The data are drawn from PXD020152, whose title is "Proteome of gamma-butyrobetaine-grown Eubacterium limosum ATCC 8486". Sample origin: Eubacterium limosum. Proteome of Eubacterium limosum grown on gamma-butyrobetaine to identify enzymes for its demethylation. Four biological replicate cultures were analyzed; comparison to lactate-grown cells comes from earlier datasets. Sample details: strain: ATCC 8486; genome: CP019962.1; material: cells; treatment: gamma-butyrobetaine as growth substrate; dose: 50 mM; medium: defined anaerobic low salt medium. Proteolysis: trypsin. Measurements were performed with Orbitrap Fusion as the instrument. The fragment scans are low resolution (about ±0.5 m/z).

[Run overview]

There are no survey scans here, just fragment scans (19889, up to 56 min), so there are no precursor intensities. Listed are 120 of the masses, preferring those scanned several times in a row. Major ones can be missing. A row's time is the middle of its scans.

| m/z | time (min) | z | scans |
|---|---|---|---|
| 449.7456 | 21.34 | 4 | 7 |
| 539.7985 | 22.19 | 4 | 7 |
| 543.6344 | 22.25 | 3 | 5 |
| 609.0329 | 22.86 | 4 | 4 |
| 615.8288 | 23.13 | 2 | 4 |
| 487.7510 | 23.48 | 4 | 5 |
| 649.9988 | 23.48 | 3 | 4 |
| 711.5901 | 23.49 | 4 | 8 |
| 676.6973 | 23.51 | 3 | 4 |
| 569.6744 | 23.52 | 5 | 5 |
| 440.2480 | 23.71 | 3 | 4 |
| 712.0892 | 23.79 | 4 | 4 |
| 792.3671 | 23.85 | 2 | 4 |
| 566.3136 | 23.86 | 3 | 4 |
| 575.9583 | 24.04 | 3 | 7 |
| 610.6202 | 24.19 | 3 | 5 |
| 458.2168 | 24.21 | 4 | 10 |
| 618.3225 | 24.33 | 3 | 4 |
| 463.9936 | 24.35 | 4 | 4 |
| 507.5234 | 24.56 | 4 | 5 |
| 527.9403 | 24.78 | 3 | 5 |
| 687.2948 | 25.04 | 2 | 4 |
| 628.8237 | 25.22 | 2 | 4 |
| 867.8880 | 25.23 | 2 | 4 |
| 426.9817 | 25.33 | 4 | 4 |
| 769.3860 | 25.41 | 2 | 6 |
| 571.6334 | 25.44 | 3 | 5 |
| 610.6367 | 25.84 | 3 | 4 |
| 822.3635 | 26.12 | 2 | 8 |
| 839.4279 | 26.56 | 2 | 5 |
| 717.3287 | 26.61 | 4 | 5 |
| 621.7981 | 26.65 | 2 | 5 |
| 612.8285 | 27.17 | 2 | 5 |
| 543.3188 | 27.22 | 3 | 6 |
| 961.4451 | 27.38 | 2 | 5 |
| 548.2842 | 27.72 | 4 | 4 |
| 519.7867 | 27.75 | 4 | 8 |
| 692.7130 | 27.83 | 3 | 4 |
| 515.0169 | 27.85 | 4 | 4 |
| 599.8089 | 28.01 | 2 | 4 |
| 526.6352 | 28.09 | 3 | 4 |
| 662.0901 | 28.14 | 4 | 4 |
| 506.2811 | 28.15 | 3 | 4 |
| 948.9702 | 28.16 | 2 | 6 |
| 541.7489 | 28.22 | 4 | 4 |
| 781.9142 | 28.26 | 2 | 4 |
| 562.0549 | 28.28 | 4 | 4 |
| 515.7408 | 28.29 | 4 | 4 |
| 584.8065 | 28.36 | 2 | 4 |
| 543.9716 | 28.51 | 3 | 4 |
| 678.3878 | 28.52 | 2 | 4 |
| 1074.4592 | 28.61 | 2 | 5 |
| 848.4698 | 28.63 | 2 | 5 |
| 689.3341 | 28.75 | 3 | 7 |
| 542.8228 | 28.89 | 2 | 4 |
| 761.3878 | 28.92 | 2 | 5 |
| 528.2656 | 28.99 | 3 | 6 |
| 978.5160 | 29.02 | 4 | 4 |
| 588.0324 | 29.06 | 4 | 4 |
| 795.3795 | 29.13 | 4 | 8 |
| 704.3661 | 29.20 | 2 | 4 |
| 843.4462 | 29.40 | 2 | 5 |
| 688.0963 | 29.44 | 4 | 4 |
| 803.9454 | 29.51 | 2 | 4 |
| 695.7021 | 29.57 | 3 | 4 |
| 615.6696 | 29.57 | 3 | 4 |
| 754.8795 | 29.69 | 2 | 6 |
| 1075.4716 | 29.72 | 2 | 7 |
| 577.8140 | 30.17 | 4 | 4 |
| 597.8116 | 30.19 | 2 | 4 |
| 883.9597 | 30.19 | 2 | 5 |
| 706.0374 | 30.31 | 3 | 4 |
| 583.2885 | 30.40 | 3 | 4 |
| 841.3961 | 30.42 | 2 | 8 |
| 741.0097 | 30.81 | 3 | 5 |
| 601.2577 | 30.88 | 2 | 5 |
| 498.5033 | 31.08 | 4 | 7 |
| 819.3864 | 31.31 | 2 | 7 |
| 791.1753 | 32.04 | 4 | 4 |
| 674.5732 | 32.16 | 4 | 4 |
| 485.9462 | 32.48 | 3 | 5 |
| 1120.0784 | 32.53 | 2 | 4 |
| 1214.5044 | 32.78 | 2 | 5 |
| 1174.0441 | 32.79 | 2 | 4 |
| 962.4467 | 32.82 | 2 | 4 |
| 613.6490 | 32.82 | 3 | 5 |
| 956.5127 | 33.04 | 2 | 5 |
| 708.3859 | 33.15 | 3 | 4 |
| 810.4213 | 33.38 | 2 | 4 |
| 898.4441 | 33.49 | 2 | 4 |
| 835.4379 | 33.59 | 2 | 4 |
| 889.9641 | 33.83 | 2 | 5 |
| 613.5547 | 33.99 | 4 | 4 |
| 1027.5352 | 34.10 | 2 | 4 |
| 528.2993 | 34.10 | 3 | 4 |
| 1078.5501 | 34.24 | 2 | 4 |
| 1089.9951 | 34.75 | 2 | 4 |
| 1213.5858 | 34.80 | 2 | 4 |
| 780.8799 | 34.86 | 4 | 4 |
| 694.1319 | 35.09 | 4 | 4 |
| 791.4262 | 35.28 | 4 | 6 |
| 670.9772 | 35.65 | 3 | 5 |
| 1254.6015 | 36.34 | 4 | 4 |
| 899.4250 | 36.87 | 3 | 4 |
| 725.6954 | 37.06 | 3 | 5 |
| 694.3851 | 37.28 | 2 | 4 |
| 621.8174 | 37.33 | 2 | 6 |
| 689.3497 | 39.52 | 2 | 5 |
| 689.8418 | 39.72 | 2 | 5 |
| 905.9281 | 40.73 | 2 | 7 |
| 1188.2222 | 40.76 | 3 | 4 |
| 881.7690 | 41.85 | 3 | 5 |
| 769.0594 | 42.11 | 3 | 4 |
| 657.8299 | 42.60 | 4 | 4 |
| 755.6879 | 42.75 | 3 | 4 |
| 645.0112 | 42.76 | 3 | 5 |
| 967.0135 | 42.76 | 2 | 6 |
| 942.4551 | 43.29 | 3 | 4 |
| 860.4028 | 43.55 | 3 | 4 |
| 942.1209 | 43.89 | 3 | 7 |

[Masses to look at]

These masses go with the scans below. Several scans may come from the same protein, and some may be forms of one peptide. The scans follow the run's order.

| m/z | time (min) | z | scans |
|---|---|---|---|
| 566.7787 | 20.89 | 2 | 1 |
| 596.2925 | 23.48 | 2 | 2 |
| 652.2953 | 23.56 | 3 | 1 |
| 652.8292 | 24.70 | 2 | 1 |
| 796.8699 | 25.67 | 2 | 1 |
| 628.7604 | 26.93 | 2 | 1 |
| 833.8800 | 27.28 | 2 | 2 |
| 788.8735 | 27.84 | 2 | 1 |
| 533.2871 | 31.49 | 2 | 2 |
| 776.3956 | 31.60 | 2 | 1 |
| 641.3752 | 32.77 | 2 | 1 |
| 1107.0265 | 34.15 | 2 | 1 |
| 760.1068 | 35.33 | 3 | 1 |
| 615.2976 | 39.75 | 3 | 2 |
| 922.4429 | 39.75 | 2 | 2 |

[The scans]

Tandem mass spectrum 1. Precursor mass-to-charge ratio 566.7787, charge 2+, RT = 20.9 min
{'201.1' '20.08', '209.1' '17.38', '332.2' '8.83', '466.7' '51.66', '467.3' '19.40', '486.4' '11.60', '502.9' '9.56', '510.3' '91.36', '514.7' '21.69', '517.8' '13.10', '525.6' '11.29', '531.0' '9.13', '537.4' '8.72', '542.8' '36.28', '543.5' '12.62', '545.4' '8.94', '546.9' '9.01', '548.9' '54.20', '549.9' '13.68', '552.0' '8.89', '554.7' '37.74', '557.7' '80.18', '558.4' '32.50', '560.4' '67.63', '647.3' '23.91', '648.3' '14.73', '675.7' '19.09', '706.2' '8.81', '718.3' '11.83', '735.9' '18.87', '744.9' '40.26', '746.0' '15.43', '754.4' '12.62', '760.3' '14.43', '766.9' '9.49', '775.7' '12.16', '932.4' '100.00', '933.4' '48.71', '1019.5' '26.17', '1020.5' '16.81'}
Rank 1: ISN(deam)GIDEAGQK
Match confidence: 0.98
Protein: Flavodoxin (B2M23_10150, A0AAC9W3B5)
Interpreted peaks: 201.1 -> b2, 332.2 -> y3, 466.7 -> y9(2+), 510.3 -> y10(2+), 557.7 -> precursor-18(2+), 647.3 -> y6, 760.3 -> y7, 932.4 -> y9, 933.4 -> y9 13C, 1019.5 -> y10, 1020.5 -> y10 13C

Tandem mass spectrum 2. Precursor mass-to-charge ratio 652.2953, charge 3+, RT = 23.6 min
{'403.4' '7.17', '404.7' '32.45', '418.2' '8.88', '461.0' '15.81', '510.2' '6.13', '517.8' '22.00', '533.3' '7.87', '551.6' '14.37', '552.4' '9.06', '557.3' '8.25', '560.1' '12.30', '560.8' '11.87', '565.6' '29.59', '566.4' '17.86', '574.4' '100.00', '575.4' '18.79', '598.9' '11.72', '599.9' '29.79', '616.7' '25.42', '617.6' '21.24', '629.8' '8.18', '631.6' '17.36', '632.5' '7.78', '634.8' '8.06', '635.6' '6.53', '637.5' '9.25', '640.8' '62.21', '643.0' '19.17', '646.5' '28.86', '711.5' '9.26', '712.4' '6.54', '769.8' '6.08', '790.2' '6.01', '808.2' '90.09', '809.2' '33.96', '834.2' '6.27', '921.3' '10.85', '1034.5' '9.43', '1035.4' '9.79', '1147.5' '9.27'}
Rank 1: VHIINNNDNIC(cam)DDENR
Match confidence: 0.99
Protein: Glycosyltransferase 2-like domain-containing protein (B2M23_07260, A0AAC9QTD7)
Interpreted peaks: 403.4 -> b7(2+), 404.7 -> y6(2+), 418.2 -> y3, 461.0 -> b8(2+) or y7(2+), 517.8 -> b9(2+), 533.3 -> y4, 574.4 -> b10(2+), 646.5 -> precursor-18(3+), 769.8 -> b13(2+), 790.2 -> y6-18, 808.2 -> y6, 809.2 -> y6 13C, 834.2 -> b14(2+), 921.3 -> y7, 1034.5 -> b9, 1035.4 -> y8, 1147.5 -> b10

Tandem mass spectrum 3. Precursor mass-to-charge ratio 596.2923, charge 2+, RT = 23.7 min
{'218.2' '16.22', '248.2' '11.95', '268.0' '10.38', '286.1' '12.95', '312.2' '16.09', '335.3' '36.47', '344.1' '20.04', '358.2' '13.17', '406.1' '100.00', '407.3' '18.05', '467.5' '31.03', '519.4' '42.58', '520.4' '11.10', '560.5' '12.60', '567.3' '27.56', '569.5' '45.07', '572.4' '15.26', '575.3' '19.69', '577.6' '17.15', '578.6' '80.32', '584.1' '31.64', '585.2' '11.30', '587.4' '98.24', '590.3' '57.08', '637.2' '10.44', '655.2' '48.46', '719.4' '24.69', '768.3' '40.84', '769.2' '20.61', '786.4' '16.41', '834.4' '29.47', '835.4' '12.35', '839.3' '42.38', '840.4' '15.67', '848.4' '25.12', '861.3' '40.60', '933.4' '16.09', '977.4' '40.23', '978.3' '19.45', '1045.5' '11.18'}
Rank 1: EEVDEAIASTK
Match confidence: 0.99
Protein: NADP-dependent glyceraldehyde-3-phosphate dehydrogenase (B2M23_14825, A0AAC9W4B0)
Interpreted peaks: 248.2 -> y2, 335.3 -> y3, 358.2 -> b3, 406.1 -> y4, 407.3 -> y4 13C, 467.5 -> y9(2+), 519.4 -> y5, 520.4 -> y5 13C, 572.4 -> y6-18, 587.4 -> precursor-18(2+), 590.3 -> y6, 719.4 -> y7, 768.3 -> b7-18, 769.2 -> b7-18 13C, 786.4 -> b7, 834.4 -> y8, 835.4 -> y8 13C, 933.4 -> y9, 1045.5 -> b10 or y10-17

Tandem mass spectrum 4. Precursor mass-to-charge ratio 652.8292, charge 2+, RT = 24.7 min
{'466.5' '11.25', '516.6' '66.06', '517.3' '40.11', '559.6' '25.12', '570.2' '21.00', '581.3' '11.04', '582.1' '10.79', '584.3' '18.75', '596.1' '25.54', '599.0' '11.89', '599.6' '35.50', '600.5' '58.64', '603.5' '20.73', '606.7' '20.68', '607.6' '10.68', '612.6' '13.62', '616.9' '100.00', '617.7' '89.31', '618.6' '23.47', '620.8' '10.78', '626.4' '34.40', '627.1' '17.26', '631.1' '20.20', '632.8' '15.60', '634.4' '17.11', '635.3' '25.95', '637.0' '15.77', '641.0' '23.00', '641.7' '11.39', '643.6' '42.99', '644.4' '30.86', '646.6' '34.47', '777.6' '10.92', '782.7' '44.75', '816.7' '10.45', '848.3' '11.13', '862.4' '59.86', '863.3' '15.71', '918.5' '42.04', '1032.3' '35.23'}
Rank 1: GSEIGDYVVTHK
Match confidence: 0.90
Protein: NADP-dependent glyceraldehyde-3-phosphate dehydrogenase (B2M23_14825, A0AAC9W4B0)
Interpreted peaks: 516.6 -> y9(2+), 643.6 -> precursor-18(2+), 918.5 -> y8

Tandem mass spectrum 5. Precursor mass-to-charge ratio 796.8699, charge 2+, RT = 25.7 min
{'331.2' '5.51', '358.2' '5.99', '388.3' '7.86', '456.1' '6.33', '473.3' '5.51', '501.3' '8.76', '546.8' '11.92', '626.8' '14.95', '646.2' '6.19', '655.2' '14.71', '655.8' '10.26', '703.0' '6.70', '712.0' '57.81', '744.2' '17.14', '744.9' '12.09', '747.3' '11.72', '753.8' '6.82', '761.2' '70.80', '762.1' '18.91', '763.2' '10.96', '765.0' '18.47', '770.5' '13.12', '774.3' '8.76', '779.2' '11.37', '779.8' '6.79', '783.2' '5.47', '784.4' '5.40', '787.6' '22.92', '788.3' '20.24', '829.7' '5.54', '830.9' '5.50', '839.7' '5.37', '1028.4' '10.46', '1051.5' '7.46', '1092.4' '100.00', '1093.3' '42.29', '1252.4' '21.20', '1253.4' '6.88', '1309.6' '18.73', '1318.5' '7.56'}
Rank 1: VALGC(cam)PSM(ox)DGEALEK
Match confidence: 0.99
Protein: Flavodoxin (B2M23_10150, A0AAC9W3B5)
Interpreted peaks: 473.3 -> a5, 501.3 -> b5, 546.8 -> y10(2+), 626.8 -> y11(2+), 646.2 -> y6, 655.2 -> y12(2+), 712.0 -> y13(2+), 744.2 -> y7-17, 747.3 -> y14(2+), 761.2 -> y7, 762.1 -> y7 13C, 787.6 -> precursor-18(2+), 1092.4 -> y10, 1093.3 -> y10 13C, 1252.4 -> y11, 1253.4 -> y11 13C, 1309.6 -> y12

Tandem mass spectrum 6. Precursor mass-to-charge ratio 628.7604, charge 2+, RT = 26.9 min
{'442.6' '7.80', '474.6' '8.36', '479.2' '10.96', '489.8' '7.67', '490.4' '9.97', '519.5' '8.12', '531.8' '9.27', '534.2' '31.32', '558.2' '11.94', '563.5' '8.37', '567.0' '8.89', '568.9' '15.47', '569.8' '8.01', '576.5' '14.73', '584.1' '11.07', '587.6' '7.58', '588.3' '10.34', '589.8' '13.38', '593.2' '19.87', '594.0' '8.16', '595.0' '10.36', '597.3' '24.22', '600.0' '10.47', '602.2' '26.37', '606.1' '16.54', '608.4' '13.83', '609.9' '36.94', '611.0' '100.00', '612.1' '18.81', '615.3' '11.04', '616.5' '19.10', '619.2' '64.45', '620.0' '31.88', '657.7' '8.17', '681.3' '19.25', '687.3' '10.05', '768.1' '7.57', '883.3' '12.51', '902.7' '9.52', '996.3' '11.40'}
Rank 1: EMIDSFN(deam)DER
Match confidence: 0.95
Protein: Glycosyltransferase 2-like domain-containing protein (B2M23_07260, A0AAC9QTD7)
Interpreted peaks: 442.6 -> y7(2+), 489.8 -> y8-18(2+), 534.2 -> y4, 558.2 -> b5-18, 681.3 -> y5, 883.3 -> y7, 996.3 -> y8

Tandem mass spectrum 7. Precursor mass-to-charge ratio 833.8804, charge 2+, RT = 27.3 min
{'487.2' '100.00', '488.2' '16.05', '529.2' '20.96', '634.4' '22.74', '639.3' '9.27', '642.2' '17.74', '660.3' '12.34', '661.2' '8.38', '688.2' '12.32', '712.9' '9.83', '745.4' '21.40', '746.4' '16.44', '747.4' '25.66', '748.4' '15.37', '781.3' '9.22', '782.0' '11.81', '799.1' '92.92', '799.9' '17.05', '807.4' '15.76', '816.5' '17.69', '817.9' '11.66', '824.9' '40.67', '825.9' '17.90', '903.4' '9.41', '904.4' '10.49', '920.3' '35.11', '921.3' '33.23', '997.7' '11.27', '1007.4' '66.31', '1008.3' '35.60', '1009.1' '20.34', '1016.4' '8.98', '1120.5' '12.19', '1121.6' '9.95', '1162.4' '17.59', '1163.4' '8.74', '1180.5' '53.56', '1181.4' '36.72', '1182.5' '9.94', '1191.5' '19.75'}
Rank 1: SMAGEAISGDNFPGGTR
Match confidence: 0.99
Protein: NADP-dependent glyceraldehyde-3-phosphate dehydrogenase (B2M23_14825, A0AAC9W4B0)
Interpreted peaks: 487.2 -> y5, 488.2 -> y5 13C, 529.2 -> b6-18, 634.4 -> y6, 642.2 -> b7-18, 660.3 -> b7, 747.4 -> b8, 748.4 -> y7, 824.9 -> precursor-18(2+), 903.4 -> y9-17, 920.3 -> y9, 1007.4 -> y10, 1008.3 -> y10 13C, 1016.4 -> b11-17, 1120.5 -> y11, 1121.6 -> y11 13C, 1162.4 -> b12-18, 1163.4 -> b12-18 13C, 1180.5 -> b12, 1181.4 -> b12 13C, 1191.5 -> y12

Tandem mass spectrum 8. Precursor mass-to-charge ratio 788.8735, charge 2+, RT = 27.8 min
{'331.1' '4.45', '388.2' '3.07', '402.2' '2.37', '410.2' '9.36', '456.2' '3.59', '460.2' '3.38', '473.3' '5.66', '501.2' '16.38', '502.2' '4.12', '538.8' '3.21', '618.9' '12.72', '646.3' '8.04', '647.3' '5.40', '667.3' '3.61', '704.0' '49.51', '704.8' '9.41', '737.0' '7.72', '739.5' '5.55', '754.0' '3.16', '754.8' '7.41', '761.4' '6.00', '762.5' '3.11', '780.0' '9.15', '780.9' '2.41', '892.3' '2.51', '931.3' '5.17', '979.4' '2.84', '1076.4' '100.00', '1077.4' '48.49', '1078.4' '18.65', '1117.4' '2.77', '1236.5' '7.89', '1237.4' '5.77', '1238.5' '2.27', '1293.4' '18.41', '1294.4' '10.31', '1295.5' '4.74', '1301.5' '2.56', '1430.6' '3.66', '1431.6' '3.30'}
Compared with scan 5, this peptide measures about 15.99 Da lighter. The peaks in common include that scan's b5, y6 and y7. Moved by the same mass, divided by the ion's charge: scan 5's y10 to 1076.4, y10(2+) to 538.8, y11 to 1236.5, y11(2+) to 618.9, y12 to 1293.4.
Rank 1: VALGC(cam)PSMDGEALEK
Match confidence: 0.99
Protein: Flavodoxin (B2M23_10150, A0AAC9W3B5)
Interpreted peaks: 460.2 -> y4, 473.3 -> a5, 501.2 -> b5, 502.2 -> b5 13C, 538.8 -> y10(2+), 618.9 -> y11(2+), 646.3 -> y6, 667.3 -> b7-18, 704.0 -> y13(2+), 739.5 -> y14(2+), 761.4 -> y7, 762.5 -> y7 13C, 780.0 -> precursor-18(2+), 892.3 -> y8, 931.3 -> b9, 979.4 -> y9, 1076.4 -> y10, 1077.4 -> y10 13C, 1117.4 -> b11, 1236.5 -> y11, 1237.4 -> y11 13C, 1293.4 -> y12, 1294.4 -> y12 13C, 1301.5 -> b13, 1430.6 -> b14, 1431.6 -> b14 13C

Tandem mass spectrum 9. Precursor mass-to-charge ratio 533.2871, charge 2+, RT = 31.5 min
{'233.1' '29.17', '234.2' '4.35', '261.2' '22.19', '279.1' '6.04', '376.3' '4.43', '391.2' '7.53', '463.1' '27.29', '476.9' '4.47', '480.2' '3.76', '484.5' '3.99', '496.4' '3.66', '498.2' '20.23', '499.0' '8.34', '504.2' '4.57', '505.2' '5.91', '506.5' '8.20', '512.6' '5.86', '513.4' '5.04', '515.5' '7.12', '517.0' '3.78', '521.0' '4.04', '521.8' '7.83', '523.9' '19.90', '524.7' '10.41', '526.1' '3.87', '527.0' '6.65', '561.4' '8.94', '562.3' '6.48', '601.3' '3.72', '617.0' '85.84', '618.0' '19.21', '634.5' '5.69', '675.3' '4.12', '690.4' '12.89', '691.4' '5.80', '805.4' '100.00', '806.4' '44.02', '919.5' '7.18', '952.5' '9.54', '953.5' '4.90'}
Rank 1: LFDEGLMIK
Match confidence: 0.99
Protein: Flavodoxin (B2M23_10150, A0AAC9W3B5)
Interpreted peaks: 233.1 -> a2, 261.2 -> b2, 376.3 -> b3, 391.2 -> y3, 476.9 -> y8(2+), 505.2 -> b4, 561.4 -> y5, 675.3 -> b6, 690.4 -> y6, 691.4 -> y6 13C, 805.4 -> y7, 919.5 -> b8, 952.5 -> y8, 953.5 -> y8 13C

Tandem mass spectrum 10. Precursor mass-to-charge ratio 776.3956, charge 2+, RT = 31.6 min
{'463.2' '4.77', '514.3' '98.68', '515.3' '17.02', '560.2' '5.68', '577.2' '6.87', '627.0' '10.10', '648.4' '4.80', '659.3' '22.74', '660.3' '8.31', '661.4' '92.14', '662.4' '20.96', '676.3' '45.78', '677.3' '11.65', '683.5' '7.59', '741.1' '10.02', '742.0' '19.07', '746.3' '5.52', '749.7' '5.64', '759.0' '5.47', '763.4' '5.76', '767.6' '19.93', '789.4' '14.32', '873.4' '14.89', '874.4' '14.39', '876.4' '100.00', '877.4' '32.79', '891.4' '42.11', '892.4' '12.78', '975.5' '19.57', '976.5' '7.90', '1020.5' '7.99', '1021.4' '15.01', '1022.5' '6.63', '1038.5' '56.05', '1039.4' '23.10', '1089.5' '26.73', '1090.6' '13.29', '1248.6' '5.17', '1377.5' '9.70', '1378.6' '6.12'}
Rank 1: ADLYNVSQFPIER
Match confidence: 0.99
Protein: Flavodoxin (B2M23_10150, A0AAC9W3B5)
Interpreted peaks: 463.2 -> b4, 514.3 -> y4, 515.3 -> y4 13C, 560.2 -> b5-17, 577.2 -> b5, 627.0 -> y10(2+), 648.4 -> a6, 659.3 -> b6-17, 660.3 -> b6-17 13C, 661.4 -> y5, 662.4 -> y5 13C, 676.3 -> b6, 677.3 -> b6 13C, 683.5 -> y11(2+), 741.1 -> y12(2+), 746.3 -> b7-17, 763.4 -> b7, 767.6 -> precursor-18(2+), 789.4 -> y6, 873.4 -> b8-18, 876.4 -> y7, 877.4 -> y7 13C, 891.4 -> b8, 892.4 -> b8 13C, 975.5 -> y8, 976.5 -> y8 13C, 1020.5 -> b9-18, 1021.4 -> b9-17, 1022.5 -> b9-17 13C, 1038.5 -> b9, 1039.4 -> b9 13C, 1089.5 -> y9, 1090.6 -> y9 13C, 1248.6 -> b11, 1377.5 -> b12, 1378.6 -> b12 13C

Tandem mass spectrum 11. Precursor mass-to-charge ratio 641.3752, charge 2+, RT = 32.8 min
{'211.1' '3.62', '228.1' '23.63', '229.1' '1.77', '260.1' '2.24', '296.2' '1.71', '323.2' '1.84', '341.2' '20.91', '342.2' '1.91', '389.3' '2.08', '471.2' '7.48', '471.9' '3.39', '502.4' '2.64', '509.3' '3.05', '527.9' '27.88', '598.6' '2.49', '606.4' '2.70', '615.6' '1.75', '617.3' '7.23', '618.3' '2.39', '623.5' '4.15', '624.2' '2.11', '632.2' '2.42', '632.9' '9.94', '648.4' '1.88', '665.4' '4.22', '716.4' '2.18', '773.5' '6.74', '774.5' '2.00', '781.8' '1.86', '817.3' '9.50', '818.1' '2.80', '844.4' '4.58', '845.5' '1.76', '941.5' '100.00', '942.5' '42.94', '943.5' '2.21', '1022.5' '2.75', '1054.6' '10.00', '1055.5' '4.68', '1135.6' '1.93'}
Rank 1: LNLPAGVDIEIK
Match confidence: 0.99
Protein: Small ribosomal subunit protein uS10 (rpsJ, A0AAC9QT46)
Interpreted peaks: 211.1 -> b2-17, 228.1 -> b2, 260.1 -> y2, 323.2 -> b3-18, 341.2 -> b3, 389.3 -> y3, 471.2 -> y9(2+), 502.4 -> y4, 509.3 -> b5, 527.9 -> y10(2+), 617.3 -> y5, 618.3 -> y5 13C, 648.4 -> b7-17, 665.4 -> b7, 716.4 -> y6, 773.5 -> y7, 774.5 -> y7 13C, 844.4 -> y8, 845.5 -> y8 13C, 941.5 -> y9, 942.5 -> y9 13C, 1022.5 -> b10, 1054.6 -> y10, 1055.5 -> y10 13C, 1135.6 -> b11

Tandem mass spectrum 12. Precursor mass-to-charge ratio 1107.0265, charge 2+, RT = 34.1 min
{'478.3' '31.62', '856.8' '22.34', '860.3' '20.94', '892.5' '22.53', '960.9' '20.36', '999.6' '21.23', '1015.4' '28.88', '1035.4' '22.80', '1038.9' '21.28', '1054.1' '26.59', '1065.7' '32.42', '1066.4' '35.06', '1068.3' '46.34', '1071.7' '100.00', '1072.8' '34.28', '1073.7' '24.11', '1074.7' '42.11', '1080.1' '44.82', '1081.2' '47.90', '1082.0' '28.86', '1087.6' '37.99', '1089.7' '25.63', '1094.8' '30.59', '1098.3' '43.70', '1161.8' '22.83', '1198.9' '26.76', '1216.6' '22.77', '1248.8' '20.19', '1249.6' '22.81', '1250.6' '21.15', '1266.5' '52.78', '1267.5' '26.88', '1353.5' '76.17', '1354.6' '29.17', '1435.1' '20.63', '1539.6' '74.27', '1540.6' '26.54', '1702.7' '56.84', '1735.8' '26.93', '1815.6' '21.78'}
Rank 1: NIAVIYWSNSEN(deam)TEIMAEK
Match confidence: 0.70
Runners-up: NIAVIYWSN(deam)SENTEIMAEK (prob. 0.15)
Positional isomers that this scan does not fully resolve.
Protein: Flavodoxin (B2M23_10150, A0AAC9W3B5)
Interpreted peaks (best match): 478.3 -> y4, 860.3 -> b7, 1098.3 -> precursor-18(2+), 1266.5 -> y11, 1267.5 -> y11 13C, 1353.5 -> y12, 1354.6 -> y12 13C, 1539.6 -> y13, 1540.6 -> y13 13C, 1702.7 -> y14, 1735.8 -> b15, 1815.6 -> y15

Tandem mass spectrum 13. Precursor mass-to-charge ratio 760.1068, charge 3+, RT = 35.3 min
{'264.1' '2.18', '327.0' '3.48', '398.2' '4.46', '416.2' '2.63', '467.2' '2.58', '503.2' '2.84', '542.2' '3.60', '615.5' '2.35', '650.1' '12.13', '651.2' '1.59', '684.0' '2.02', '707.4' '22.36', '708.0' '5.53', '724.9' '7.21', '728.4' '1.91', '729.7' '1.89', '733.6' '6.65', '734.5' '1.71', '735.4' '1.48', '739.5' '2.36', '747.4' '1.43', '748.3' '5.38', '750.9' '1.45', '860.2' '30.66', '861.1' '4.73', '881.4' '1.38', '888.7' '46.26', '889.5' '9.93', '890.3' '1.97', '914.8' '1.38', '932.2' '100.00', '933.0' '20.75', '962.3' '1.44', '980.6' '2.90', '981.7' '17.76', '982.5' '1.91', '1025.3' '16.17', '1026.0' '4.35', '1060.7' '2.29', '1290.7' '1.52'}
Rank 1: TGASVSGPIPLPTDKEIITILR
Match confidence: 0.90
Protein: Small ribosomal subunit protein uS10 (rpsJ, A0AAC9QT46)
Interpreted peaks: 398.2 -> b5-18, 416.2 -> b5, 503.2 -> b6, 542.2 -> b7-18, 615.5 -> y5, 650.1 -> y11(2+), 684.0 -> y19(3+), 707.4 -> y20(3+), 860.2 -> y15(2+), 888.7 -> y16(2+), 932.2 -> y17(2+), 980.6 -> b11, 981.7 -> y18(2+), 1025.3 -> y19(2+), 1060.7 -> y20(2+)

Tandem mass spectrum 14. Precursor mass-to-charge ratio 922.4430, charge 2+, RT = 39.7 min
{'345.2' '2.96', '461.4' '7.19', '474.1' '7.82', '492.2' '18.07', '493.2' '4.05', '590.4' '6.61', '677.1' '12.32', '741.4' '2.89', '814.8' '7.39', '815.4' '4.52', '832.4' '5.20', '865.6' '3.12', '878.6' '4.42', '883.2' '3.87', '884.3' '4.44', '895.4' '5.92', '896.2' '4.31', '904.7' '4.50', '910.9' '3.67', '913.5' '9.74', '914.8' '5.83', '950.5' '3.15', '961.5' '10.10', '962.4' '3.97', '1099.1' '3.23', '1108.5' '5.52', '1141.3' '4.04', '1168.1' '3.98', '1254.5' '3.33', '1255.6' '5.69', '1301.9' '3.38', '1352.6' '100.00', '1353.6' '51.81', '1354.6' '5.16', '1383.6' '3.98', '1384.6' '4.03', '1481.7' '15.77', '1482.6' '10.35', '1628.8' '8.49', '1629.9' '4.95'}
Rank 1: NTFEPFFEEIESNLK
Match confidence: 0.99
Protein: Flavodoxin (B2M23_10150, A0AAC9W3B5)
Interpreted peaks: 345.2 -> b3-18, 461.4 -> y4, 474.1 -> b4-18, 492.2 -> b4, 493.2 -> b4 13C, 590.4 -> y5, 677.1 -> y11(2+), 741.4 -> y12(2+), 814.8 -> y13(2+), 815.4 -> y7-17, 832.4 -> y7, 913.5 -> precursor-18(2+), 961.5 -> y8, 962.4 -> y8 13C, 1108.5 -> y9, 1141.3 -> b9, 1254.5 -> b10, 1255.6 -> y10, 1352.6 -> y11, 1353.6 -> y11 13C, 1383.6 -> b11, 1384.6 -> b11 13C, 1481.7 -> y12, 1482.6 -> y12 13C, 1628.8 -> y13, 1629.9 -> y13 13C

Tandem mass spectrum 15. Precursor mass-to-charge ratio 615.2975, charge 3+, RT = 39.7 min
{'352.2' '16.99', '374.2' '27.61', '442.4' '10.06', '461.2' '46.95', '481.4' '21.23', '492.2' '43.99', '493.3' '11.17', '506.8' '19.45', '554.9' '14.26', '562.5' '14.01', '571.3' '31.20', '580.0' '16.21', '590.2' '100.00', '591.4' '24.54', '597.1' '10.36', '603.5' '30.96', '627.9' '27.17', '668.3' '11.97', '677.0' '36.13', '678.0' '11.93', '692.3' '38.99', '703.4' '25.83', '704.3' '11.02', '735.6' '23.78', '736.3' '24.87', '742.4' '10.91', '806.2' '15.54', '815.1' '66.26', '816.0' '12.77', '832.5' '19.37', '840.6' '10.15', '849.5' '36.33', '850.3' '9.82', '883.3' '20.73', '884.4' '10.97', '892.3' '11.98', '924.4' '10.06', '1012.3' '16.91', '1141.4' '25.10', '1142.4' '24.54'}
Same neutral mass as scan 14, in a different charge state and at about the same time. Shared peaks include scan 14's b4, b9, y4, y5, y7, y11(2+) and y13(2+).
Rank 1: NTFEPFFEEIESNLK
Match confidence: 0.99
Protein: Flavodoxin (B2M23_10150, A0AAC9W3B5)
Interpreted peaks: 352.2 -> y6(2+), 374.2 -> y3, 442.4 -> b7(2+), 461.2 -> y4, 481.4 -> y8(2+), 492.2 -> b4, 493.3 -> b4 13C, 506.8 -> b8(2+), 554.9 -> y9(2+), 571.3 -> b9(2+), 590.2 -> y5, 591.4 -> y5 13C, 627.9 -> b10(2+), 677.0 -> y11(2+), 692.3 -> b11(2+), 703.4 -> y6, 704.3 -> y6 13C, 736.3 -> b6, 815.1 -> y13(2+), 832.5 -> y7, 840.6 -> b14-18(2+), 849.5 -> b14(2+), 883.3 -> b7, 884.4 -> b7 13C, 1012.3 -> b8, 1141.4 -> b9

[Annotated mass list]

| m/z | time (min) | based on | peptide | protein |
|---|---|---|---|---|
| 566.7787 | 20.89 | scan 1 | ISN(deam)GIDEAGQK | Flavodoxin (A0AAC9W3B5) |
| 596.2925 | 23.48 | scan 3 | EEVDEAIASTK | NADP-dependent glyceraldehyde-3-phosphate dehydrogenase (A0AAC9W4B0) |
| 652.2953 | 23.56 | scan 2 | VHIINNNDNIC(cam)DDENR | Glycosyltransferase 2-like domain-containing protein (A0AAC9QTD7) |
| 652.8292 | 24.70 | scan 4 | GSEIGDYVVTHK | NADP-dependent glyceraldehyde-3-phosphate dehydrogenase (A0AAC9W4B0) |
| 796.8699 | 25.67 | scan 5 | VALGC(cam)PSM(ox)DGEALEK | Flavodoxin (A0AAC9W3B5) |
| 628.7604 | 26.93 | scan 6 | EMIDSFN(deam)DER | Glycosyltransferase 2-like domain-containing protein (A0AAC9QTD7) |
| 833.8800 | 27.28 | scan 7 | SMAGEAISGDNFPGGTR | NADP-dependent glyceraldehyde-3-phosphate dehydrogenase (A0AAC9W4B0) |
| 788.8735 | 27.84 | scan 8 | VALGC(cam)PSMDGEALEK | Flavodoxin (A0AAC9W3B5) |
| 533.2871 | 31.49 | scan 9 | LFDEGLMIK | Flavodoxin (A0AAC9W3B5) |
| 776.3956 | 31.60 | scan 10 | ADLYNVSQFPIER | Flavodoxin (A0AAC9W3B5) |
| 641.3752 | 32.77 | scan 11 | LNLPAGVDIEIK | rpsJ |
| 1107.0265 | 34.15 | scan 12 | NIAVIYWSNSEN(deam)TEIMAEK (site uncertain) | Flavodoxin (A0AAC9W3B5) |
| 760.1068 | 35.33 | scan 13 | TGASVSGPIPLPTDKEIITILR | rpsJ |
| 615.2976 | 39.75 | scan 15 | NTFEPFFEEIESNLK | Flavodoxin (A0AAC9W3B5) |
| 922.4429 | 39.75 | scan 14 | NTFEPFFEEIESNLK | Flavodoxin (A0AAC9W3B5) |

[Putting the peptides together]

- Scans 1, 5, 8, 9, 10, 12, 14 and 15: 6 peptides of Flavodoxin (B2M23_10150, A0AAC9W3B5). These scans cover residues 9-51, 58-87 and 119-127 of its 148 residues.
- Scans 2 and 6: 2 peptides of Glycosyltransferase 2-like domain-containing protein (B2M23_07260, A0AAC9QTD7). These scans cover residues 47-56 and 118-133 of its 400 residues.
- Scans 3, 4 and 7: 3 peptides of NADP-dependent glyceraldehyde-3-phosphate dehydrogenase (B2M23_14825, A0AAC9W4B0). These scans cover residues 55-65, 132-148 and 225-236 of its 493 residues.
- Scans 11 and 13: 2 peptides of Small ribosomal subunit protein uS10 (rpsJ, A0AAC9QT46). These scans cover residues 32-53 and 90-101 of its 102 residues.